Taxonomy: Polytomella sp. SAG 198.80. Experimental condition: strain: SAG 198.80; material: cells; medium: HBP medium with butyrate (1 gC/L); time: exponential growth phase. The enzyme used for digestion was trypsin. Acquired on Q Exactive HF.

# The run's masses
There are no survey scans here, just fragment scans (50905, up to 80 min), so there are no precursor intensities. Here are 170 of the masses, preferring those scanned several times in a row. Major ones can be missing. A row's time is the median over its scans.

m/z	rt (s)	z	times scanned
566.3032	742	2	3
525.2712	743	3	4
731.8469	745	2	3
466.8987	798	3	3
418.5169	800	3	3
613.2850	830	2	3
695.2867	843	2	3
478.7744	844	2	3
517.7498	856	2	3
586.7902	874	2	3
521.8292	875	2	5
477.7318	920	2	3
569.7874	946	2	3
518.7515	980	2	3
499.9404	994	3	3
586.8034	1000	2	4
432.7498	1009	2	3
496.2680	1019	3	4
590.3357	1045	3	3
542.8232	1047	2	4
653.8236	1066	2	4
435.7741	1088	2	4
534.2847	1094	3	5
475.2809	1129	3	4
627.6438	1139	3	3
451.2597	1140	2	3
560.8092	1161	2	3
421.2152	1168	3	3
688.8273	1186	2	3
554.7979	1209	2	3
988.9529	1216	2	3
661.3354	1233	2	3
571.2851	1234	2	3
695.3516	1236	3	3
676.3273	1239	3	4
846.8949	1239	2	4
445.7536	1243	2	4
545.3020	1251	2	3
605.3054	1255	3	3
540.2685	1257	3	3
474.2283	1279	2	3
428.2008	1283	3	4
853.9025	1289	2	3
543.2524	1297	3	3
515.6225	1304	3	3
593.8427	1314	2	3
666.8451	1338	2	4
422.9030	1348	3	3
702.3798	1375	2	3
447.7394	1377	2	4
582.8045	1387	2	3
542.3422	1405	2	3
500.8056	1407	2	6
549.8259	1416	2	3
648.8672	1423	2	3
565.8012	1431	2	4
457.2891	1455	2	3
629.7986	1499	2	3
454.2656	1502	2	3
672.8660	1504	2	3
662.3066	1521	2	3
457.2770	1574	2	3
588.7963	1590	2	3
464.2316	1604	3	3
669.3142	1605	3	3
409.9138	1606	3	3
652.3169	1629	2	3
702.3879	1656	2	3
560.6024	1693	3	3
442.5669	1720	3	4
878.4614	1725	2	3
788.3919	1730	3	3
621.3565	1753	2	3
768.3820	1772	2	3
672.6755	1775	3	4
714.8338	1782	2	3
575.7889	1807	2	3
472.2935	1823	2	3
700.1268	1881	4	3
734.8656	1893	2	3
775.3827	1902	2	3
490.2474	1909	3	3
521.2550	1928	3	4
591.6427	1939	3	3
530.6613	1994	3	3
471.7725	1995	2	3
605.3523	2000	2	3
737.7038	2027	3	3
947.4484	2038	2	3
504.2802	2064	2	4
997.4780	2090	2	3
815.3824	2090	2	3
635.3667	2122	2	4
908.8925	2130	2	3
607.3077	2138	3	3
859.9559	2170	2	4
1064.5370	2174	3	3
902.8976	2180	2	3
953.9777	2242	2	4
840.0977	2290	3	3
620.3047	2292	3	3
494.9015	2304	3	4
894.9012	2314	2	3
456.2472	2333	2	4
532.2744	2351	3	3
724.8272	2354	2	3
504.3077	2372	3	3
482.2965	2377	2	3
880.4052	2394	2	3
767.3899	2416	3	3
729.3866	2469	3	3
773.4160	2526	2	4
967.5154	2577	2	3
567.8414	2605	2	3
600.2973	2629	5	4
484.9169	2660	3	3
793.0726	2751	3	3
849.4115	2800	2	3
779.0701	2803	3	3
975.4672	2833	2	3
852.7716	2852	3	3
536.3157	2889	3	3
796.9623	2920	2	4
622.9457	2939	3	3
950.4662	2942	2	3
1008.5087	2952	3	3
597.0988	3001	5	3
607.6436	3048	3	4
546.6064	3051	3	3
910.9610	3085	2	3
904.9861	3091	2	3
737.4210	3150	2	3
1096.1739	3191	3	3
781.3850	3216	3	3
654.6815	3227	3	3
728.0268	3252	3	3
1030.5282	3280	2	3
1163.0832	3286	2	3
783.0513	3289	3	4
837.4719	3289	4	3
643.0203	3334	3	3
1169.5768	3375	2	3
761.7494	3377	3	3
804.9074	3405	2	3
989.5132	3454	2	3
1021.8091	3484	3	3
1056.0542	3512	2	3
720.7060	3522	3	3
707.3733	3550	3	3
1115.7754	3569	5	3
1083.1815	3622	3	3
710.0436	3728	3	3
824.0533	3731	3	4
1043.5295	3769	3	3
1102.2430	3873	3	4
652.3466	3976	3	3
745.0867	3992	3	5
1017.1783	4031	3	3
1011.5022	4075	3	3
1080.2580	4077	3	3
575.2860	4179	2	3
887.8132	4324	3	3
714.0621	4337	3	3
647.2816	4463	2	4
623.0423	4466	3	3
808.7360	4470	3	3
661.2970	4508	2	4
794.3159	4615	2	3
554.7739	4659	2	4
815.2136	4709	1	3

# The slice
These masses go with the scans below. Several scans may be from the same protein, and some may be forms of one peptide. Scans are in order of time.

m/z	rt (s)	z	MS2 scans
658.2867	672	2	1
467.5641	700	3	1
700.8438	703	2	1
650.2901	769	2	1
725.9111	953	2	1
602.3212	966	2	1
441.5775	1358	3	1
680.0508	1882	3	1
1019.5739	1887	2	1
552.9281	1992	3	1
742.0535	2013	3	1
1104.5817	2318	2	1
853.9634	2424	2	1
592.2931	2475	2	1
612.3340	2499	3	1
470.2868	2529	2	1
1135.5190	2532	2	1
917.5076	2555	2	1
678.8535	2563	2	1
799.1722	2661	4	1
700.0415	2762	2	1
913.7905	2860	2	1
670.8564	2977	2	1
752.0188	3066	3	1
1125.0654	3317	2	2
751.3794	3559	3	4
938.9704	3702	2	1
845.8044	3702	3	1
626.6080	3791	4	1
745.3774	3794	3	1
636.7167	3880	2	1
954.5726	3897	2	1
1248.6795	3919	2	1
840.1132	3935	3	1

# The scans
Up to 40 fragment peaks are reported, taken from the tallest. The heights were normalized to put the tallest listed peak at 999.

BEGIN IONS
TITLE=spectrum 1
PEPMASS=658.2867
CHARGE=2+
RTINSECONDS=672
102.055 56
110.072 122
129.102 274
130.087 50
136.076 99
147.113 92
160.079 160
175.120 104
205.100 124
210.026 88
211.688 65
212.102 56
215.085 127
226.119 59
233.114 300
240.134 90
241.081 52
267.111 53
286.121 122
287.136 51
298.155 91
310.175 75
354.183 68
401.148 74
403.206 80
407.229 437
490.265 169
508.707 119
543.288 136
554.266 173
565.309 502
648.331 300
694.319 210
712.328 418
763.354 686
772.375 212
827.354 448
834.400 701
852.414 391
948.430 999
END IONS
Best match: MTANADGTM[+15.9949]PYK (confidence 0.99)
Interpreted peaks: y1-H2O 129.102; y1-NH3 130.087; Imm-Y 136.076; y1 147.113; a2 205.100; b2-H2O 215.085; b3-H2O 286.121; int. TAN 287.136; y2 310.175; b4-NH3 401.148; y3 407.229; y4-CH4SO 490.265; y4 554.266; y6-CH4SO 648.331; y6-H2O 694.319; y6 712.328; y7 827.354; y8-CH4SO 834.400

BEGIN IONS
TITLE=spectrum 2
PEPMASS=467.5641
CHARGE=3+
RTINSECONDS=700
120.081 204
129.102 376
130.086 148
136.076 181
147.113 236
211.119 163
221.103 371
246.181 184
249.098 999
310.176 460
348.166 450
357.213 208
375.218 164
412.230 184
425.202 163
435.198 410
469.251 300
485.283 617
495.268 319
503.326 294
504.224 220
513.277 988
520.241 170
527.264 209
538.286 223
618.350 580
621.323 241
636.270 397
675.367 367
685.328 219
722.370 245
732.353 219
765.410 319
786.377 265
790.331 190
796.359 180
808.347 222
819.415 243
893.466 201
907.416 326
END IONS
Best match: [-17.0265]-QHVSSNFDKEVK (confidence 0.99)
Interpreted peaks: Imm-F 120.081; y1-H2O 129.102; y1-NH3 130.086; y1 147.113; a2 221.103; y2 246.181; b2 249.098; b3 348.166; y3-H2O 357.213; b4 435.198; b5-H2O 504.224; int. FDKE 520.241; y9²⁺ 527.264; y5 618.350; b6 636.270; y6 765.410

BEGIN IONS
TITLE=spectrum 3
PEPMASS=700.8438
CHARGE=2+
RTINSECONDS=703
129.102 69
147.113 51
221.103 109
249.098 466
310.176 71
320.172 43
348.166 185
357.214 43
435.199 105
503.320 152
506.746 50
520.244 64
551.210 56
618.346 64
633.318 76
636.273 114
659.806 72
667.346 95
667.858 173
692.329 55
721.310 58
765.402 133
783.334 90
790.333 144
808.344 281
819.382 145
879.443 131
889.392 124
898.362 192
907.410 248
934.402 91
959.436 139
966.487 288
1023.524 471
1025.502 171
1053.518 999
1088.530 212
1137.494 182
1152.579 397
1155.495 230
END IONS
The same neutral mass as scan 2, at another charge and at about the same time. The peaks in common include scan 2's b2, b3, b4, b6, y1, y5 and y6.
Best match: [-17.0265]-QHVSSNFDKEVK (confidence 0.99)
Interpreted peaks: y1-H2O 129.102; y1 147.113; a2 221.103; b2 249.098; a3 320.172; b3 348.166; y3-H2O 357.214; b4 435.199; y4 503.320; y5 618.346; b6 636.273; parent-NH3²⁺ 692.329; y6 765.402; b7 783.334; y7 879.443; b8 898.362; y8 966.487; y9 1053.518; b10-H2O 1137.494; y10 1152.579; b10 1155.495

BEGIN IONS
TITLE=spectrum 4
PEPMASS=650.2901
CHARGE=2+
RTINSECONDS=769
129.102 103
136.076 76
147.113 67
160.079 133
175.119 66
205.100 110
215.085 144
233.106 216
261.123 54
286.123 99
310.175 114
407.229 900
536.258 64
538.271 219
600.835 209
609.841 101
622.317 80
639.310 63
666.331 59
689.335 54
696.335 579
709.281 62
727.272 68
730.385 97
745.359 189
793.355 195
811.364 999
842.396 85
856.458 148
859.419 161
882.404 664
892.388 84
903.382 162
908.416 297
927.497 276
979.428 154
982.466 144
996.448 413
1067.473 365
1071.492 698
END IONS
Compared with scan 1, this peptide measures about 15.99 Da lighter. Recurring here: that scan's y1, y2 and y3. Moved by the same mass: that scan's y4 to 538.271, y6 to 696.335, y7 to 811.364.
Best match: MTANADGTMPYK (confidence 0.99)
Interpreted peaks: y1-H2O 129.102; Imm-Y 136.076; y1 147.113; a2 205.100; b2-H2O 215.085; int. PY 261.123; b3-H2O 286.123; y2 310.175; y3 407.229; y4 538.271; y5 639.310; y6 696.335; y7-H2O 793.355; y7 811.364; y8 882.404; y9-NH3 979.428; y9 996.448; y10 1067.473

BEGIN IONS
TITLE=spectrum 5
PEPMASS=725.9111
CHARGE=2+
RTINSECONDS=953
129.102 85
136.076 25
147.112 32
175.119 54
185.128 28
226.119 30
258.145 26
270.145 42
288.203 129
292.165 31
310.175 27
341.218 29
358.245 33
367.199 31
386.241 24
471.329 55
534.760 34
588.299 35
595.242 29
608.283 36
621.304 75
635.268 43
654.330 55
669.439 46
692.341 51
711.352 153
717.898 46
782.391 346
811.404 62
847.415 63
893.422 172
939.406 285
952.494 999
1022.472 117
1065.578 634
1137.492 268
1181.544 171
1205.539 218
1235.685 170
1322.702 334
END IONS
Best match: KSGLLGIAGHNDLR (confidence 0.99)
Interpreted peaks: y1 175.119; int. IA 185.128; int. SGL 258.145; y2 288.203; int. GLLG 341.218; a4 358.245; b4 386.241; y5 654.330; y6 711.352; y7 782.391; y9 952.494; y10 1065.578; y12 1235.685

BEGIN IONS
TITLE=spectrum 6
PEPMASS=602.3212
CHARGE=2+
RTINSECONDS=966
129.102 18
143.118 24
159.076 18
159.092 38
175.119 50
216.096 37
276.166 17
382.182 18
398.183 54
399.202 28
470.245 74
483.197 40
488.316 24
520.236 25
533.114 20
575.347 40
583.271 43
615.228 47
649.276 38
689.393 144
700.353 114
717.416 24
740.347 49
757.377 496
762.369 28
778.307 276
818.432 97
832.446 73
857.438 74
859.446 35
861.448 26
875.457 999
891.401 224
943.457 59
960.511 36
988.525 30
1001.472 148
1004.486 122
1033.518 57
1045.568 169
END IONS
Best match: SAGIGENSSIIR (confidence 0.99)
Interpreted peaks: b2 159.076; y1 175.119; b3 216.096; y4 488.316; y5 575.347; y6 689.393; y7 818.432; y8-H2O 857.438; y8 875.457; y9 988.525; y10 1045.568

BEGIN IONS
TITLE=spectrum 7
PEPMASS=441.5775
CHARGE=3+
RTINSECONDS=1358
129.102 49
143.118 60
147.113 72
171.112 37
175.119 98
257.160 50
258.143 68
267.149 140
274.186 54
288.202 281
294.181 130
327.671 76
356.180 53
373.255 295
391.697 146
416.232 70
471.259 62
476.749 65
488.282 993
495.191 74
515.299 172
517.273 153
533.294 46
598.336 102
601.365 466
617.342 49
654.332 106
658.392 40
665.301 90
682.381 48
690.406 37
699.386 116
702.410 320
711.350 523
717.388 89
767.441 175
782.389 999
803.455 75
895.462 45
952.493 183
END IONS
Against scan 5, this peptide measures about 128.10 Da lighter. Recurring here: scan 5's y1, y2, y5, y6, y7 and y9. Shifted by that mass: that scan's b4 to 258.143 (b3 here).
Best match: SGLLGIAGHNDLR (confidence 0.99)
Interpreted peaks: int. GL-CO 143.118; int. GL 171.112; y1 175.119; b3 258.143; y2 288.202; y5²⁺ 327.671; y6²⁺ 356.180; y7²⁺ 391.697; y9²⁺ 476.749; y4 517.273; y10²⁺ 533.294; y5 654.332; y6 711.350; y7 782.389; y8 895.462; y9 952.493

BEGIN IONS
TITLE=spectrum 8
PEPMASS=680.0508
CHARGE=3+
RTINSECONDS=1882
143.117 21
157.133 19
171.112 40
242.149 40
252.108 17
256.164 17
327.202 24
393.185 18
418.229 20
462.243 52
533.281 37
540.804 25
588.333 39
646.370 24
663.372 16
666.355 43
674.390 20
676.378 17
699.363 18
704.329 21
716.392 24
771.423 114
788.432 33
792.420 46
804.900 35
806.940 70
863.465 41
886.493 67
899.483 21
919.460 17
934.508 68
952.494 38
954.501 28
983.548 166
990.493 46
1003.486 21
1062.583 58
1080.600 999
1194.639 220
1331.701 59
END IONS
Best match: VAAALAPLHNPPGLQGIEAAK (confidence 0.99)
Interpreted peaks: a2 143.117; b2 171.112; b3 242.149; int. HN 252.108; int. AAL 256.164; int. AAAL 327.202; y4 418.229; int. PLHN 462.243; y11²⁺ 540.804; y6 588.333; y13²⁺ 666.355; y7-NH3 699.363; y7 716.392; y15²⁺ 771.423; y16²⁺ 806.940; y9 886.493; y10 983.548; y11-H2O 1062.583; y11 1080.600; y12 1194.639; y13 1331.701

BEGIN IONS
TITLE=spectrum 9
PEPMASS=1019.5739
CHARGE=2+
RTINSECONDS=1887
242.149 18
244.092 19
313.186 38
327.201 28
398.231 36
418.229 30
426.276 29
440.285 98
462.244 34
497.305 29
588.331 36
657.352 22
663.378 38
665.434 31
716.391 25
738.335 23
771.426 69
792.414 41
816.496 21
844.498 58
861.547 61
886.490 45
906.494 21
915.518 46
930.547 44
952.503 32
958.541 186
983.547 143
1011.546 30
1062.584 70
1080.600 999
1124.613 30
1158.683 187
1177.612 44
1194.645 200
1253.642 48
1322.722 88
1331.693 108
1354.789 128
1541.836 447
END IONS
The same neutral mass as scan 8, in a different charge state and at about the same time. The peaks in common include scan 8's y6, y7, y9, y10, y11, y12, y13 and y15²⁺.
Best match: VAAALAPLHNPPGLQGIEAAK (confidence 0.99)
Interpreted peaks: b3 242.149; b4 313.186; int. AAAL 327.201; y4 418.229; b5 426.276; int. PLHN 462.244; b6 497.305; y6 588.331; y13-H2O²⁺ 657.352; y7 716.391; y15²⁺ 771.426; b9 844.498; y9 886.490; a10 930.547; b10 958.541; y10 983.547; y11-H2O 1062.584; y11 1080.600; y12-NH3 1177.612; y12 1194.645; y13 1331.693; y15 1541.836

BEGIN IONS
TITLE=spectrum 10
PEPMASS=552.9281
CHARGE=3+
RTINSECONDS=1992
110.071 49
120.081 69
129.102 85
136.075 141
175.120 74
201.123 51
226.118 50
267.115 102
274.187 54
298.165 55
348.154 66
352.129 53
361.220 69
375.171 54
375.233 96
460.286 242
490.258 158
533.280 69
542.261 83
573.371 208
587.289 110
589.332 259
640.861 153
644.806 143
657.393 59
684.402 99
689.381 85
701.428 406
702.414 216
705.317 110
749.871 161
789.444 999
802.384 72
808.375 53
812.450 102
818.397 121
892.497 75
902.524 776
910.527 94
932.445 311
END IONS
Best match: MYGLPYNLYEEHK (confidence 0.90)
Interpreted peaks: Imm-H 110.071; y1-H2O 129.102; Imm-Y 136.075; a2 267.115; b3 352.129; y4 542.261; y10-NH3²⁺ 644.806; y5 705.317; y6 818.397; y7 932.445

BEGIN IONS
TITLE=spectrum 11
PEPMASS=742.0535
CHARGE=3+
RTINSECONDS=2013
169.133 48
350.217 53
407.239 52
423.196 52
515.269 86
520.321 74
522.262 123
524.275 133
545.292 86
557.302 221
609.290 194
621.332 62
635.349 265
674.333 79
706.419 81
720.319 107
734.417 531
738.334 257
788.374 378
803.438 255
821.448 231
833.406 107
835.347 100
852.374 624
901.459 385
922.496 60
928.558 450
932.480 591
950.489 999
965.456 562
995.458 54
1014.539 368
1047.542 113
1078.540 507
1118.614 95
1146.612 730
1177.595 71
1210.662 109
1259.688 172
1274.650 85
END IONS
Best match: IVHGLDVSEPVLLNESM[+15.9949]VEK (confidence 0.99)
Interpreted peaks: b3 350.217; b4 407.239; int. HGLD 423.196; b10-H2O²⁺ 515.269; b5 520.321; y4 522.262; b10²⁺ 524.275; y5-CH4SO 545.292; y5 609.290; b6 635.349; y6-CH4SO 674.333; a7 706.419; y6-H2O 720.319; b7 734.417; y6 738.334; y7-CH4SO 788.374; b8-H2O 803.438; b8 821.448; y7-NH3 835.347; y7 852.374; y8-CH4SO 901.459; a9 922.496; b9-H2O 932.480; b9 950.489; y8 965.456; y9-CH4SO 1014.539; b10 1047.542; y9 1078.540; a11 1118.614; b11 1146.612; y11-CH4SO 1210.662; b12 1259.688; y11 1274.650

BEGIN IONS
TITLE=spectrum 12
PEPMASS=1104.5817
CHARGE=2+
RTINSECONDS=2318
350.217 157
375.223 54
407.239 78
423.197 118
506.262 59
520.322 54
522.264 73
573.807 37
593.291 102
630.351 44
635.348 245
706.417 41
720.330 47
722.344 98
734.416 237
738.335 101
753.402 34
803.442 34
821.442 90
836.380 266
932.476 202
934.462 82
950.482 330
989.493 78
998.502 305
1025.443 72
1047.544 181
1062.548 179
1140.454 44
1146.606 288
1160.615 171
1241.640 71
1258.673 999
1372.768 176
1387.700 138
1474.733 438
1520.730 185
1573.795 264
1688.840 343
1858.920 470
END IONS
Against scan 11, this peptide measures about 15.99 Da lighter. Recurring here: that scan's b4, b5, b6, b7, b8, b9, b10 and b11. Shifted by that mass: scan 11's y4 to 506.262, y5 to 593.291, y6 to 722.344, y7 to 836.380, y9 to 1062.548.
Best match: IVHGLDVSEPVLLNESMVEK (confidence 0.99)
Interpreted peaks: b3 350.217; y3 375.223; b4 407.239; int. HGLD 423.197; y4 506.262; b5 520.322; b11²⁺ 573.807; y5 593.291; b12²⁺ 630.351; b6 635.348; a7 706.417; y6 722.344; b7 734.416; b8-H2O 803.442; b8 821.442; y7 836.380; b9-H2O 932.476; b9 950.482; y18-H2O²⁺ 989.493; y18²⁺ 998.502; b10 1047.544; y9 1062.548; b11 1146.606; y11-NH3 1241.640; y11 1258.673; b13 1372.768; y12 1387.700; y13 1474.733; y14 1573.795; y15 1688.840; y17 1858.920

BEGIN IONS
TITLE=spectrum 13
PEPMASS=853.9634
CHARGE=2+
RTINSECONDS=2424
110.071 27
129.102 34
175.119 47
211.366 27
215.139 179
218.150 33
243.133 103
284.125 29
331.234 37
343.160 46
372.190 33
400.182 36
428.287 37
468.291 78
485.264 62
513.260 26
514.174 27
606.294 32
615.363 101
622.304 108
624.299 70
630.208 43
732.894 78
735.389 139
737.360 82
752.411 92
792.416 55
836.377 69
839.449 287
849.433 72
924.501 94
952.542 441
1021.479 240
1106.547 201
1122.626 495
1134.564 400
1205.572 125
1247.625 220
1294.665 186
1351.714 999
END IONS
Best match: unidentified

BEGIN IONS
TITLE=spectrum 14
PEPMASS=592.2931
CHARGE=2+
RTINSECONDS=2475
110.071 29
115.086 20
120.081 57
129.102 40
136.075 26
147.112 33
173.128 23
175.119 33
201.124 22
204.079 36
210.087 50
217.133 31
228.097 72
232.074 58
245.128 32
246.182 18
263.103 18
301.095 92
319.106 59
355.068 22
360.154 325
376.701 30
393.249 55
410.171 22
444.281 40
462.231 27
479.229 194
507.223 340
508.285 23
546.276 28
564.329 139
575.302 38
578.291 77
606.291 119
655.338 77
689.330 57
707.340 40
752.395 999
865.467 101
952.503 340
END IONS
Best match: AC[+57.0215]SLPFDFVK (confidence 0.99)
Interpreted peaks: Imm-F 120.081; y1-H2O 129.102; y1 147.112; int. SL-CO 173.128; int. SL 201.124; a2 204.079; int. PF-CO 217.133; b2 232.074; int. PF 245.128; y2 246.182; int. FD 263.103; b3-H2O 301.095; b3 319.106; int. PFD 360.154; y6²⁺ 376.701; y3 393.249; int. FDF 410.171; int. PFDF 507.223; int. PFDFV 606.291; y5 655.338; y6 752.395; y7 865.467; y8 952.503

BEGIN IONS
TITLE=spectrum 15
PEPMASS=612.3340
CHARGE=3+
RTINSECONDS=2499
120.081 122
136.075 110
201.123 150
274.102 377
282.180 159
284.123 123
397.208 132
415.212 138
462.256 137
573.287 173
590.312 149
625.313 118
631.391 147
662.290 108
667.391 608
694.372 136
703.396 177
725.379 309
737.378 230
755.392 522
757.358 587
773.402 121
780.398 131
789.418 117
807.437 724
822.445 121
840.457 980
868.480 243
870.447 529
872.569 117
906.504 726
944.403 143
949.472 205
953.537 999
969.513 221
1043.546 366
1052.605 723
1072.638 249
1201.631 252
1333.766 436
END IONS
Best match: TGDIDPALVLHLQN[+0.9840]SLK (confidence 0.90)
Interpreted peaks: int. SL 201.123; b3 274.102; int. PAL 282.180; int. DPA 284.123; int. IDPA 397.208; y4 462.256; y5-NH3 573.287; y5 590.312; int. PALVLH 631.391; y12²⁺ 667.391; y6 703.396; y7-H2O 822.445; y7 840.457; y8 953.537; y9 1052.605

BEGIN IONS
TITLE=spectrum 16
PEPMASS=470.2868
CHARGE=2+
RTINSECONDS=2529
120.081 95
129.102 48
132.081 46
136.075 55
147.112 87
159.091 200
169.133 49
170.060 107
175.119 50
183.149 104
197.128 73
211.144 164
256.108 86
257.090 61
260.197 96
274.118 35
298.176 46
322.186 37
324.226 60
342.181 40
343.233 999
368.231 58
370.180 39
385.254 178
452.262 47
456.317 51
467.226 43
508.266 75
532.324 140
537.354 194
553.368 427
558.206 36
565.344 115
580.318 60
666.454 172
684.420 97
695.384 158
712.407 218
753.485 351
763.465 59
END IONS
Best match: WSLPIPVK (confidence 0.99)
Interpreted peaks: y1-H2O 129.102; y1 147.112; Imm-W 159.091; int. PV-CO 169.133; int. LP-CO 183.149; int. PV 197.128; int. LP 211.144; b2-H2O 256.108; b2 274.118; int. SLP 298.176; int. LPI 324.226; y3 343.233; y4 456.317; y5 553.368; y6 666.454; y7 753.485
Likely also present: PRPTIFYFPLR [z=3] - y1 175.119; y3 385.254; b4 452.262; y4 532.324; b5 565.344; y5 695.384; b6 712.407

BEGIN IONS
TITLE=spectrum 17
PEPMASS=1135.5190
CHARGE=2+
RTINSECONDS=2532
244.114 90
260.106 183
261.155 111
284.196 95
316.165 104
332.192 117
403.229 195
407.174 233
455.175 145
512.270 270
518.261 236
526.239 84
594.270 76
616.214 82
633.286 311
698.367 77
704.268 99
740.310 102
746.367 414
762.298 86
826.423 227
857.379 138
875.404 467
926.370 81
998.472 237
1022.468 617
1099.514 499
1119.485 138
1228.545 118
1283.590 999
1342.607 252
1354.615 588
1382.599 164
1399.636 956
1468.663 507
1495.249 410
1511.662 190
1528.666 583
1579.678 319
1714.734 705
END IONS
Best match: GLIADGM[+15.9949]QNAFNFELDDAANK (confidence 0.99)
Interpreted peaks: y2 261.155; b3 284.196; y3 332.192; y4 403.229; y5 518.261; y6 633.286; y7 746.367; y8 875.404; y9 1022.468; y10-NH3 1119.485; y11 1283.590; y12 1354.615; y13 1468.663; y14-NH3 1579.678

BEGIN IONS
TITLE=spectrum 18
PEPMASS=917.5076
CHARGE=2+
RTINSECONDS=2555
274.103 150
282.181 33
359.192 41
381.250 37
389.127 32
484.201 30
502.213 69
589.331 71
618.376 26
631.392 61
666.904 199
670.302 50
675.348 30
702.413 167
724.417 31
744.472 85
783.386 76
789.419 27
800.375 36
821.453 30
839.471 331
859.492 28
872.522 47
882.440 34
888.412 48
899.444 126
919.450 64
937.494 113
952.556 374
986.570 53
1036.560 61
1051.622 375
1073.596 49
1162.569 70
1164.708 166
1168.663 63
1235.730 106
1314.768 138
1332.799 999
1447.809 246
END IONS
Compared with scan 15, the neutral mass is about 0.98 Da lighter. Shared peaks include scan 15's b3. Shifted by that mass: scan 15's y5 to 589.331, y6 to 702.413, y7 to 839.471, y8 to 952.556, y9 to 1051.622.
Best match: TGDIDPALVLHLQNSLK (confidence 0.99)
Interpreted peaks: b3 274.103; int. PAL 282.181; int. PALV 381.250; b5-H2O 484.201; b5 502.213; y5 589.331; y11²⁺ 618.376; int. PALVLH 631.392; y12²⁺ 666.904; b7 670.302; y6 702.413; y13²⁺ 724.417; b8 783.386; y7-H2O 821.453; y7 839.471; y8 952.556; y9 1051.622; y10 1164.708; y12 1332.799
Likely also present: KQEAVEDVPC[+57.0215]GNTVALVGLDQYITK [z=3] - b7 800.375; b8 899.444; y8 937.494; y9 1036.560

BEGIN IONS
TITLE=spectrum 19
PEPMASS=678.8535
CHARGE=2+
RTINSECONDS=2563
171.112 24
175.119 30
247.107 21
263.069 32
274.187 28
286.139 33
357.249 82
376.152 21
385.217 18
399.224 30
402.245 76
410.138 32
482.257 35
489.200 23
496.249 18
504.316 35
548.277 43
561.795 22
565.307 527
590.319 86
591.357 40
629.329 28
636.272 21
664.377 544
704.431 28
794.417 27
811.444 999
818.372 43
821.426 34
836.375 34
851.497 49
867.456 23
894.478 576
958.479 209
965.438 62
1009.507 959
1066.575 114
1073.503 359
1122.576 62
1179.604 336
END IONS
Best match: LGLDM[+15.9949]FVYQVR (confidence 0.99)
Interpreted peaks: b2 171.112; y1 175.119; int. DM[+15.9949] 263.069; y2 274.187; int. GLD 286.139; int. LDM[+15.9949] 376.152; y3-NH3 385.217; b4 399.224; y3 402.245; int. DM[+15.9949]F 410.138; b5-CH4SO 482.257; y4-NH3 548.277; y4 565.307; b6-CH4SO 629.329; y5 664.377; y6-NH3 794.417; y6 811.444; y7-CH4SO 894.478; y7 958.479; y8-CH4SO 1009.507; y8 1073.503; y10-CH4SO 1179.604
Likely also present: QYSQFISFPIK [z=2] - y3 357.249; y4 504.316; y6 704.431; y7 851.497

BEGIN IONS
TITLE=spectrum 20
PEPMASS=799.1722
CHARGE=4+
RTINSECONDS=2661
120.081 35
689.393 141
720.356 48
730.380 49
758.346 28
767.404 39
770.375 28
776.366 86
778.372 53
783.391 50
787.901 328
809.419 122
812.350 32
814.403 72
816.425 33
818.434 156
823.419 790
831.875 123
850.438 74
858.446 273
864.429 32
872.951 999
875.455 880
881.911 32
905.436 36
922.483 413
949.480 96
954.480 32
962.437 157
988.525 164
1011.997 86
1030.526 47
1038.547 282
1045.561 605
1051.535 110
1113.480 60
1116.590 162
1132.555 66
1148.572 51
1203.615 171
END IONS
Compared with scan 6, the neutral mass is about 1990.03 Da heavier. Shared peaks include scan 6's y6, y7, y8, y9 and y10.
Best match: KYIGAYTAALHGNVDAVVFSAGIGENSSIIR (confidence 0.90)
Interpreted peaks: Imm-F 120.081; y6 689.393; b14²⁺ 730.380; b15²⁺ 787.901; b16-H2O²⁺ 814.403; y7 818.434; b16²⁺ 823.419; b8-H2O 850.438; b17-NH3²⁺ 864.429; b17²⁺ 872.951; y8 875.455; b18²⁺ 922.483; y9 988.525; b20-H2O²⁺ 1030.526; y10 1045.561; y11 1116.590; y12 1203.615

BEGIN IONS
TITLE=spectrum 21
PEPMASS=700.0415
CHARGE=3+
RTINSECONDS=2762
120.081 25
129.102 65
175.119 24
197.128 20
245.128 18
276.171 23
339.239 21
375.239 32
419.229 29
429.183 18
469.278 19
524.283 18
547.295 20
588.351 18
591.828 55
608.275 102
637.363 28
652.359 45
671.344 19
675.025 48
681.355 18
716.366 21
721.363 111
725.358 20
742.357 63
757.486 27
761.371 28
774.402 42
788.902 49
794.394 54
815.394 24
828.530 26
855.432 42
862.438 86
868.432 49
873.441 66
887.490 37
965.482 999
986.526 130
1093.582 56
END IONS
Best match: FKVFSADPLKPFIGGGFDR (confidence 0.99)
Interpreted peaks: Imm-F 120.081; y1 175.119; int. PF 245.128; b2 276.171; int. PLK 339.239; b3 375.239; y10²⁺ 547.295; y6 608.275; y12²⁺ 652.359; y7 721.363; y15²⁺ 788.902; y16²⁺ 862.438; y8 868.432; y9 965.482; y10 1093.582

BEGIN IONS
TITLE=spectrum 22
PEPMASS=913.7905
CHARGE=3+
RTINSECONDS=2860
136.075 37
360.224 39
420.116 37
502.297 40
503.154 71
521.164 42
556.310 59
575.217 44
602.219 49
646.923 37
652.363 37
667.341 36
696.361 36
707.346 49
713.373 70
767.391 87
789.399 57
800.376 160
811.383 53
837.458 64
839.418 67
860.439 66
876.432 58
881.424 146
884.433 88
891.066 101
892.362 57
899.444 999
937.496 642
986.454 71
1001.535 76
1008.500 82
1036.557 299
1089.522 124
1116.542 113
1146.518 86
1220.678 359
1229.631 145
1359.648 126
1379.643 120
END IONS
Best match: GLIADGMQNAFNFELDDAANKAAVGGK as its M+2 isotope (confidence 0.50) or GLIADGMQNAFN[+0.9840]FELDDAANKAAVGGK as its M+1 isotope (confidence 0.05)
Interpreted peaks for the leading candidate: y4 360.224; y6 502.297; y11 1001.535; b13 1379.643

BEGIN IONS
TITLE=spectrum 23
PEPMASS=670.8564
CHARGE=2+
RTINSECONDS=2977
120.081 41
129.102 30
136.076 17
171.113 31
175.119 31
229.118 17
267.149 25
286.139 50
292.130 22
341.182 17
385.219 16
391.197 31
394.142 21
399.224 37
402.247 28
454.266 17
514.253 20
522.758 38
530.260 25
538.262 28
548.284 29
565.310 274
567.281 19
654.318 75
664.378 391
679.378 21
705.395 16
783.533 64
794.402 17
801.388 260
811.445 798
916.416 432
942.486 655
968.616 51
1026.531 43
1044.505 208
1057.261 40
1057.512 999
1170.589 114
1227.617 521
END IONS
Compared with scan 19, this peptide measures about 15.99 Da lighter. The peaks in common include scan 19's b2, b4, y1, y3, y4, y5 and y6. Moved by the same mass: that scan's y7 to 942.486, y8 to 1057.512.
Best match: LGLDMFVYQVR (confidence 0.99)
Interpreted peaks: Imm-F 120.081; Imm-Y 136.076; b2 171.113; y1 175.119; int. LD 229.118; int. GLD 286.139; int. YQ 292.130; y3-NH3 385.219; int. VYQ 391.197; int. DMF 394.142; b4 399.224; y3 402.247; b5 530.260; int. FVYQ 538.262; y4-NH3 548.284; y4 565.310; y5 664.378; y6 811.445; y7 942.486; y8 1057.512; y9 1170.589; y10 1227.617

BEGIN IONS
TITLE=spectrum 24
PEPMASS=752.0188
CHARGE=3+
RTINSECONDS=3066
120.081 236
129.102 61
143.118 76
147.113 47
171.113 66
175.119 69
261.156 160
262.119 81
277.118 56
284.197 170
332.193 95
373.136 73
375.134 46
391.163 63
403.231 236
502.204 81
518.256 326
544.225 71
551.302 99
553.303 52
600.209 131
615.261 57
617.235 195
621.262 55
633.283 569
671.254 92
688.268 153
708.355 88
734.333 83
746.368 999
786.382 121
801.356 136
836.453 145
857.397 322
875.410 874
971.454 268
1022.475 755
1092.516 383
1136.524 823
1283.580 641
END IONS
Compared with scan 17, the neutral mass is about 15.99 Da lighter. Recurring here: that scan's y3, y4, y5, y6, y7, y8, y9 and y11.
Best match: GLIADGMQNAFNFELDDAANK (confidence 0.99)
Interpreted peaks: Imm-F 120.081; y1-H2O 129.102; a2 143.118; y1 147.113; b2 171.113; y2 261.156; int. FN 262.119; int. FE 277.118; b3 284.197; y3 332.193; int. DDAA 373.136; int. ADGM 375.134; int. NFE 391.163; y4 403.231; y5 518.256; y6 633.283; y7 746.368; b8 786.382; y8-H2O 857.397; y8 875.410; b10 971.454; y9 1022.475; y10 1136.524; y11 1283.580

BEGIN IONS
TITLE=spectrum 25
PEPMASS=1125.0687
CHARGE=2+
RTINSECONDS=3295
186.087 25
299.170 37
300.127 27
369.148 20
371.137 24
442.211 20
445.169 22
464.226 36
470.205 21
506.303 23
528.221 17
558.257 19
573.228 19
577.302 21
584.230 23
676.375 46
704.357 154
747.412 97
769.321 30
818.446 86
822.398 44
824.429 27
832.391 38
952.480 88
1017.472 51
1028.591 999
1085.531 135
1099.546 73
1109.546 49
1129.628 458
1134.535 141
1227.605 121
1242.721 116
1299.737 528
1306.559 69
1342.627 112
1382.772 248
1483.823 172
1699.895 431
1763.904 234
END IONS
Best match: NGQSVDTTM[+15.9949]GLTPLAGLIMGTR (confidence 0.90)
Interpreted peaks: int. GQ 186.087; b3 300.127; b4-H2O 369.148; y4 464.226; y5 577.302; b6-NH3 584.230; y7 747.412; y8 818.446; y10 1028.591; y11 1129.628; y12 1242.721; y13 1299.737; y14-CH4SO 1382.772; y15-CH4SO 1483.823; y17-CH4SO 1699.895; y17 1763.904

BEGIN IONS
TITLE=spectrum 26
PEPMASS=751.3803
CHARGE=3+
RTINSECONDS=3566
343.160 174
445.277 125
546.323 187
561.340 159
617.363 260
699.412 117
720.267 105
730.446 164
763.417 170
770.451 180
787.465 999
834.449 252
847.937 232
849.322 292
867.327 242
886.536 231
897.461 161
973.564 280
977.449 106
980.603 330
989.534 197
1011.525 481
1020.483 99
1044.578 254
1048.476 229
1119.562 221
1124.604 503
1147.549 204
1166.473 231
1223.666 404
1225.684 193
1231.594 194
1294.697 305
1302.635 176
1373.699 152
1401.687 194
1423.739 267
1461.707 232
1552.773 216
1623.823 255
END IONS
Best match: NGQSVDTTMGLTPLAGLIM[+15.9949]GTR as its M+3 isotope (confidence 0.45) or N[+0.9840]GQSVDTTMGLTPLAGLIM[+15.9949]GTR as its M+2 isotope (confidence 0.15)
Interpreted peaks for the leading candidate: y7-CH4SO 699.412; y7 763.417; y8-CH4SO 770.451; y8 834.449; y10 1044.578

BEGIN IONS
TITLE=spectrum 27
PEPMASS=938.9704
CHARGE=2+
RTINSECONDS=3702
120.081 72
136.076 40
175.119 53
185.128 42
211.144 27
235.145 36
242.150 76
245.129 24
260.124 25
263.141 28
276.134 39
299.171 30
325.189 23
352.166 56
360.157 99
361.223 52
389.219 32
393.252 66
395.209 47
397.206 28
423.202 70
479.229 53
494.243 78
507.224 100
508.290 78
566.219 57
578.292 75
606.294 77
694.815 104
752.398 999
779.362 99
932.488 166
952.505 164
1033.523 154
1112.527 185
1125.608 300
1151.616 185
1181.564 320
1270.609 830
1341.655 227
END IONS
Against scan 14, the neutral mass is about 693.35 Da heavier. Shared peaks include scan 14's y3, y6 and y8.
Best match: IAGFFASAC[+57.0215]SLPFDFVK (confidence 0.99)
Interpreted peaks: Imm-F 120.081; b2 185.128; int. LP 211.144; b3 242.150; int. PF 245.129; int. AGF 276.134; int. GFF 352.166; int. PFD 360.157; a4 361.223; b4 389.219; y3 393.252; int. AGFF 423.202; int. PFDF 507.224; int. PFDFV 606.294; y6 752.398; y8 952.505; y9 1112.527; y11 1270.609; y12 1341.655

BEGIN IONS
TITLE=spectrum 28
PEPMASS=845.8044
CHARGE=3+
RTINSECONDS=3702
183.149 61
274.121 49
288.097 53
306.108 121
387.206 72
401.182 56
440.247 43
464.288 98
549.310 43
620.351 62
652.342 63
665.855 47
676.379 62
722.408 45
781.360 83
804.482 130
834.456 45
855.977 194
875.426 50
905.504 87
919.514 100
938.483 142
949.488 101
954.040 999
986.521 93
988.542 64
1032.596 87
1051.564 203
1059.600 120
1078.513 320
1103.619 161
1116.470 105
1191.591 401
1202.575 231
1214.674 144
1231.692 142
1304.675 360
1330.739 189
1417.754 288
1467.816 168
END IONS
Best match: W[+31.9898]SLPIPVKDHVQALDNILGFLK (confidence 0.40)
Interpreted peaks: b2-H2O 288.097; b2 306.108; b3-H2O 401.182; int. PVKD 440.247; y4 464.288; y7 804.482; y15²⁺ 855.977; y16²⁺ 905.504; y8 919.514; y17²⁺ 954.040; y9 1032.596; y10 1103.619; y11-NH3 1214.674; y11 1231.692; b11 1304.675; y12 1330.739; y13 1467.816

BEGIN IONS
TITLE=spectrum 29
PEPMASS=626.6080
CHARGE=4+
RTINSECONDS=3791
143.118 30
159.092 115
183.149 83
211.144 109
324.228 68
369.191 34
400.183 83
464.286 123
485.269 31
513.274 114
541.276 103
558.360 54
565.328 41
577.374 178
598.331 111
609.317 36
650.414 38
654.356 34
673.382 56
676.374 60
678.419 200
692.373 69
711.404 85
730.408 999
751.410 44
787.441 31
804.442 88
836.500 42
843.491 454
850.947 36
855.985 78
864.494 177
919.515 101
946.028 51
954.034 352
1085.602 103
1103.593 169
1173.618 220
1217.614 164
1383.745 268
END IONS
Best match: WSLPIPVKDHVQALDNILGFLK (confidence 0.60)
Interpreted peaks: Imm-W 159.092; int. LPI 324.228; b3-H2O 369.191; y4 464.286; y5 577.374; b6-H2O 676.374; b12-NH3²⁺ 692.373; y15²⁺ 855.985; y8 919.515; y17²⁺ 954.034; b12-NH3 1383.745

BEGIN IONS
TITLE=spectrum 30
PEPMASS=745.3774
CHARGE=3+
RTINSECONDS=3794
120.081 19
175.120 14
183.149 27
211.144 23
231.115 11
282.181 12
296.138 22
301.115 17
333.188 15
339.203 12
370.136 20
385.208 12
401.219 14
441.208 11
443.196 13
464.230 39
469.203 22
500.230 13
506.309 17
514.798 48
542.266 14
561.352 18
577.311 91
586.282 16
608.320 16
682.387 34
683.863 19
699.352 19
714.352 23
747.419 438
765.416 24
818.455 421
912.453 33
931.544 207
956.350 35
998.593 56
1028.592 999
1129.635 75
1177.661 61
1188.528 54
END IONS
Against scan 25, the neutral mass is about 15.01 Da lighter. Recurring here: that scan's y4, y5, y7, y8, y10 and y11.
Best match: N[+0.9840]GQSVDTTMGLTPLAGLIMGTR (confidence 0.85)
Interpreted peaks: y1 175.120; int. PL-CO 183.149; int. PL 211.144; int. PLA 282.181; b3 301.115; y3 333.188; int. PLAG 339.203; b4-H2O 370.136; y8-NH3²⁺ 401.219; y4 464.230; b5-H2O 469.203; y10²⁺ 514.798; y5 577.311; y7 747.419; y8 818.455; y9 931.544; y10 1028.592; y11 1129.635; b12-H2O 1188.528

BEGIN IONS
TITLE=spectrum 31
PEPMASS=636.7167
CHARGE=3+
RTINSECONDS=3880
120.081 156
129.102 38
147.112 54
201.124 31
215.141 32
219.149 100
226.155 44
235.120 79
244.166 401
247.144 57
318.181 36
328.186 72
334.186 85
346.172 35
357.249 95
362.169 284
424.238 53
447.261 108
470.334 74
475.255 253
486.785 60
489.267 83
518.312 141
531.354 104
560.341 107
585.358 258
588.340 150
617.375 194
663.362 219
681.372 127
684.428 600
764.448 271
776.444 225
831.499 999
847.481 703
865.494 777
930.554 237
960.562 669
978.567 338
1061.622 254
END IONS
Best match: IAPHVVFTLVFVDLLPK (confidence 0.99)
Interpreted peaks: Imm-F 120.081; y1-H2O 129.102; y1 147.112; int. TL 215.141; int. VF-CO 219.149; y2-H2O 226.155; int. PH 235.120; y2 244.166; int. VF 247.144; int. VDL 328.186; int. PHV 334.186; y3 357.249; int. FVD 362.169; b8-H2O²⁺ 424.238; int. VVFT 447.261; y4 470.334; int. FVDL 475.255; b5 518.312; y5 585.358; b6 617.375; int. PHVVFT 681.372; y6 684.428; b7 764.448; b14²⁺ 776.444; y7 831.499; b8-H2O 847.481; b8 865.494; y8 930.554; b9-H2O 960.562; b9 978.567

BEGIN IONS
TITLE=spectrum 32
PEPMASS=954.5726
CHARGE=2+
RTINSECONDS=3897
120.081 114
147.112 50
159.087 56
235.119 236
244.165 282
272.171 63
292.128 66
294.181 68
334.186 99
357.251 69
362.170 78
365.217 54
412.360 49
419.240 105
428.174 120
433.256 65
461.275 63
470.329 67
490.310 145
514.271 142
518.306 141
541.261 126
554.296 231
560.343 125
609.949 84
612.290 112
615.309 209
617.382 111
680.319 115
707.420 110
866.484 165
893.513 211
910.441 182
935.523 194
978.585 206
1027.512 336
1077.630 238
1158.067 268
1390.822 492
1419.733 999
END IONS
The same neutral mass as scan 31, at another charge and at about the same time. The peaks in common include that scan's b5, b6, b9, y1, y2, y3 and y4.
Best match: IAPHVVFTLVFVDLLPK (confidence 0.99)
Interpreted peaks: Imm-F 120.081; y1 147.112; y2 244.165; int. PHV 334.186; y3 357.251; int. FVD 362.170; b4 419.240; b8²⁺ 433.256; int. VFTL 461.275; y4 470.329; a5 490.310; b5 518.306; b6 617.382; b9 978.585; b10 1077.630; y12 1390.822

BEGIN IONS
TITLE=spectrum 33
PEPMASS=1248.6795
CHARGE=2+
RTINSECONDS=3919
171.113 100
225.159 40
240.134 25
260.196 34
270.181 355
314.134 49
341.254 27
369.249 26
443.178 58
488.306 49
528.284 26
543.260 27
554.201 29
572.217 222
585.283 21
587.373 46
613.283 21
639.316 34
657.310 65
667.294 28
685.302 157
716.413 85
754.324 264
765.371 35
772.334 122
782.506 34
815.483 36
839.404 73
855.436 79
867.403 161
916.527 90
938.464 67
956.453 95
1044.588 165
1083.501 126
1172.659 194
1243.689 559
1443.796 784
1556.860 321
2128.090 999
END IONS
Best match: AVVVPTDEELSIAQQTVEVVEKL (confidence 0.99)
Interpreted peaks: b2 171.113; y2 260.196; b3 270.181; int. PTD 314.134; a4 341.254; b4 369.249; int. PTDE 443.178; y4 488.306; int. PTDEE 572.217; y5 587.373; int. PTDEEL 685.302; y6 716.413; y7 815.483; y8 916.527; y9 1044.588; y10 1172.659; y11 1243.689; y13 1443.796; y14 1556.860; y19 2128.090

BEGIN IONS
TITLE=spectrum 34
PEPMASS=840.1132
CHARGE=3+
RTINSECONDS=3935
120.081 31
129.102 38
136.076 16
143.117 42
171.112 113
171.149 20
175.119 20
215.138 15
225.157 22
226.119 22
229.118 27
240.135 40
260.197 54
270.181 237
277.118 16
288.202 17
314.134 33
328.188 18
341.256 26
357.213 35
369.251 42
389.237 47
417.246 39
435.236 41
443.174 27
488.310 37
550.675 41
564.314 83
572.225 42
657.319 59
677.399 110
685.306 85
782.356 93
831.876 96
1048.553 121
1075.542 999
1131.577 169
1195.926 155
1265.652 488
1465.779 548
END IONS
Best match: AVVVPTDEELSIAQQTVEVVEKL, carrying a sodium ion in place of a proton (+21.982 Da) at an undetermined site (confidence 0.40)
Interpreted peaks: a2 143.117; b2 171.112; int. VE 229.118; y2 260.197; b3 270.181; int. PTD 314.134; int. VVE 328.188; a4 341.256; int. VEK 357.213; b4 369.251; y3 389.237; int. PTDE 443.174; y4 488.310; int. PTDEEL 685.306; y9-H2O 1048.553; y19²⁺ 1075.542; y11 1265.652; y13 1465.779

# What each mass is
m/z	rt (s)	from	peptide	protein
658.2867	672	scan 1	MTANADGTM[+15.9949]PYK	Uncharacterized protein (A0A6U0UXS4)
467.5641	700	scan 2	[-17.0265]-QHVSSNFDKEVK	Probable acetate kinase (A0A7S0VF08)
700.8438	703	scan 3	[-17.0265]-QHVSSNFDKEVK	Probable acetate kinase (A0A7S0VF08)
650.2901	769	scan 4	MTANADGTMPYK	Uncharacterized protein (A0A6U0UXS4)
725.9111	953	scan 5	KSGLLGIAGHNDLR	Probable acetate kinase (A0A7S0VF08)
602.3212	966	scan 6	SAGIGENSSIIR	Probable acetate kinase (A0A7S0VF08)
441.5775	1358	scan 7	SGLLGIAGHNDLR	Probable acetate kinase (A0A7S0VF08)
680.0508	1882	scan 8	VAAALAPLHNPPGLQGIEAAK	Probable acetate kinase (A0A7S0VF08)
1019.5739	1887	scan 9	VAAALAPLHNPPGLQGIEAAK	Probable acetate kinase (A0A7S0VF08)
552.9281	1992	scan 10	MYGLPYNLYEEHK	Probable acetate kinase (A0A7S0VF08)
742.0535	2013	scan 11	IVHGLDVSEPVLLNESM[+15.9949]VEK	Probable acetate kinase (A0A7S0VF08)
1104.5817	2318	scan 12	IVHGLDVSEPVLLNESMVEK	Probable acetate kinase (A0A7S0VF08)
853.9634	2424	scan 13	no label	-
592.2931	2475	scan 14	AC[+57.0215]SLPFDFVK	Uncharacterized protein (A0A6U0UXS4)
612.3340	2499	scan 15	TGDIDPALVLHLQN[+0.9840]SLK	Probable acetate kinase (A0A7S0VF08)
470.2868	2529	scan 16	WSLPIPVK	Probable acetate kinase (A0A7S0VF08)
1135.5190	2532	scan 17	GLIADGM[+15.9949]QNAFNFELDDAANK	Probable acetate kinase (A0A7S0VF08)
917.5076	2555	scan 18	TGDIDPALVLHLQNSLK	Probable acetate kinase (A0A7S0VF08)
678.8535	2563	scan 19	LGLDM[+15.9949]FVYQVR	Probable acetate kinase (A0A7S0VF08)
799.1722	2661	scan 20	KYIGAYTAALHGNVDAVVFSAGIGENSSIIR	Probable acetate kinase (A0A7S0VF08)
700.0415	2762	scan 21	FKVFSADPLKPFIGGGFDR	Probable acetate kinase (A0A7S0VF08)
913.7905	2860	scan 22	GLIADGMQNAFNFELDDAANKAAVGGK as its M+2 isotope (uncertain)	Probable acetate kinase (A0A7S0VF08), if the peptide is right
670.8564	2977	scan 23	LGLDMFVYQVR	Probable acetate kinase (A0A7S0VF08)
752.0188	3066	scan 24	GLIADGMQNAFNFELDDAANK	Probable acetate kinase (A0A7S0VF08)
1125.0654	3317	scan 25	NGQSVDTTM[+15.9949]GLTPLAGLIMGTR	Probable acetate kinase (A0A7S0VF08)
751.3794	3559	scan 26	NGQSVDTTMGLTPLAGLIM[+15.9949]GTR as its M+3 isotope (only a guess)	Probable acetate kinase (A0A7S0VF08), if the peptide is right
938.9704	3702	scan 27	IAGFFASAC[+57.0215]SLPFDFVK	Uncharacterized protein (A0A6U0UXS4)
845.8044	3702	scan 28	W[+31.9898]SLPIPVKDHVQALDNILGFLK (only a guess)	Probable acetate kinase (A0A7S0VF08), if the peptide is right
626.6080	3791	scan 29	WSLPIPVKDHVQALDNILGFLK (uncertain)	Probable acetate kinase (A0A7S0VF08), if the peptide is right
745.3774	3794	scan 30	N[+0.9840]GQSVDTTMGLTPLAGLIMGTR	Probable acetate kinase (A0A7S0VF08)
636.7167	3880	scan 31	IAPHVVFTLVFVDLLPK	Uncharacterized protein (A0A6U0UXS4)
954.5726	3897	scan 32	IAPHVVFTLVFVDLLPK	Uncharacterized protein (A0A6U0UXS4)
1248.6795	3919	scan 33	AVVVPTDEELSIAQQTVEVVEKL	Probable acetate kinase (A0A7S0VF08)
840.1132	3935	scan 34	AVVVPTDEELSIAQQTVEVVEKL with a sodium ion in place of a proton (+21.982 Da) (unlocalised) (only a guess)	Probable acetate kinase (A0A7S0VF08), if the peptide is right

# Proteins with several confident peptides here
- Scans 1, 4, 14, 27, 31 and 32: 4 peptides of Uncharacterized protein (PPAR00522_LOCUS8147, A0A6U0UXS4, Polytomella parva). These scans cover residues 214-230, 236-247 and 276-292 of its 299 residues.
- Scans 2, 3, 5, 6, 7, 8, 9, 10, 11, 12, 15, 16, 17, 18, 19, 20, 21, 23, 24, 25, 30 and 33: 15 peptides of Probable acetate kinase (PPAR00522_LOCUS19293, A0A7S0VF08, Polytomella parva). These scans cover residues 24-42, 64-71, 86-97, 103-122, 125-145, 171-183, 230-268, 281-294, 309-371 and 390-412 of its 412 residues. Scans 22, 26, 28, 29 and 34 may belong here too.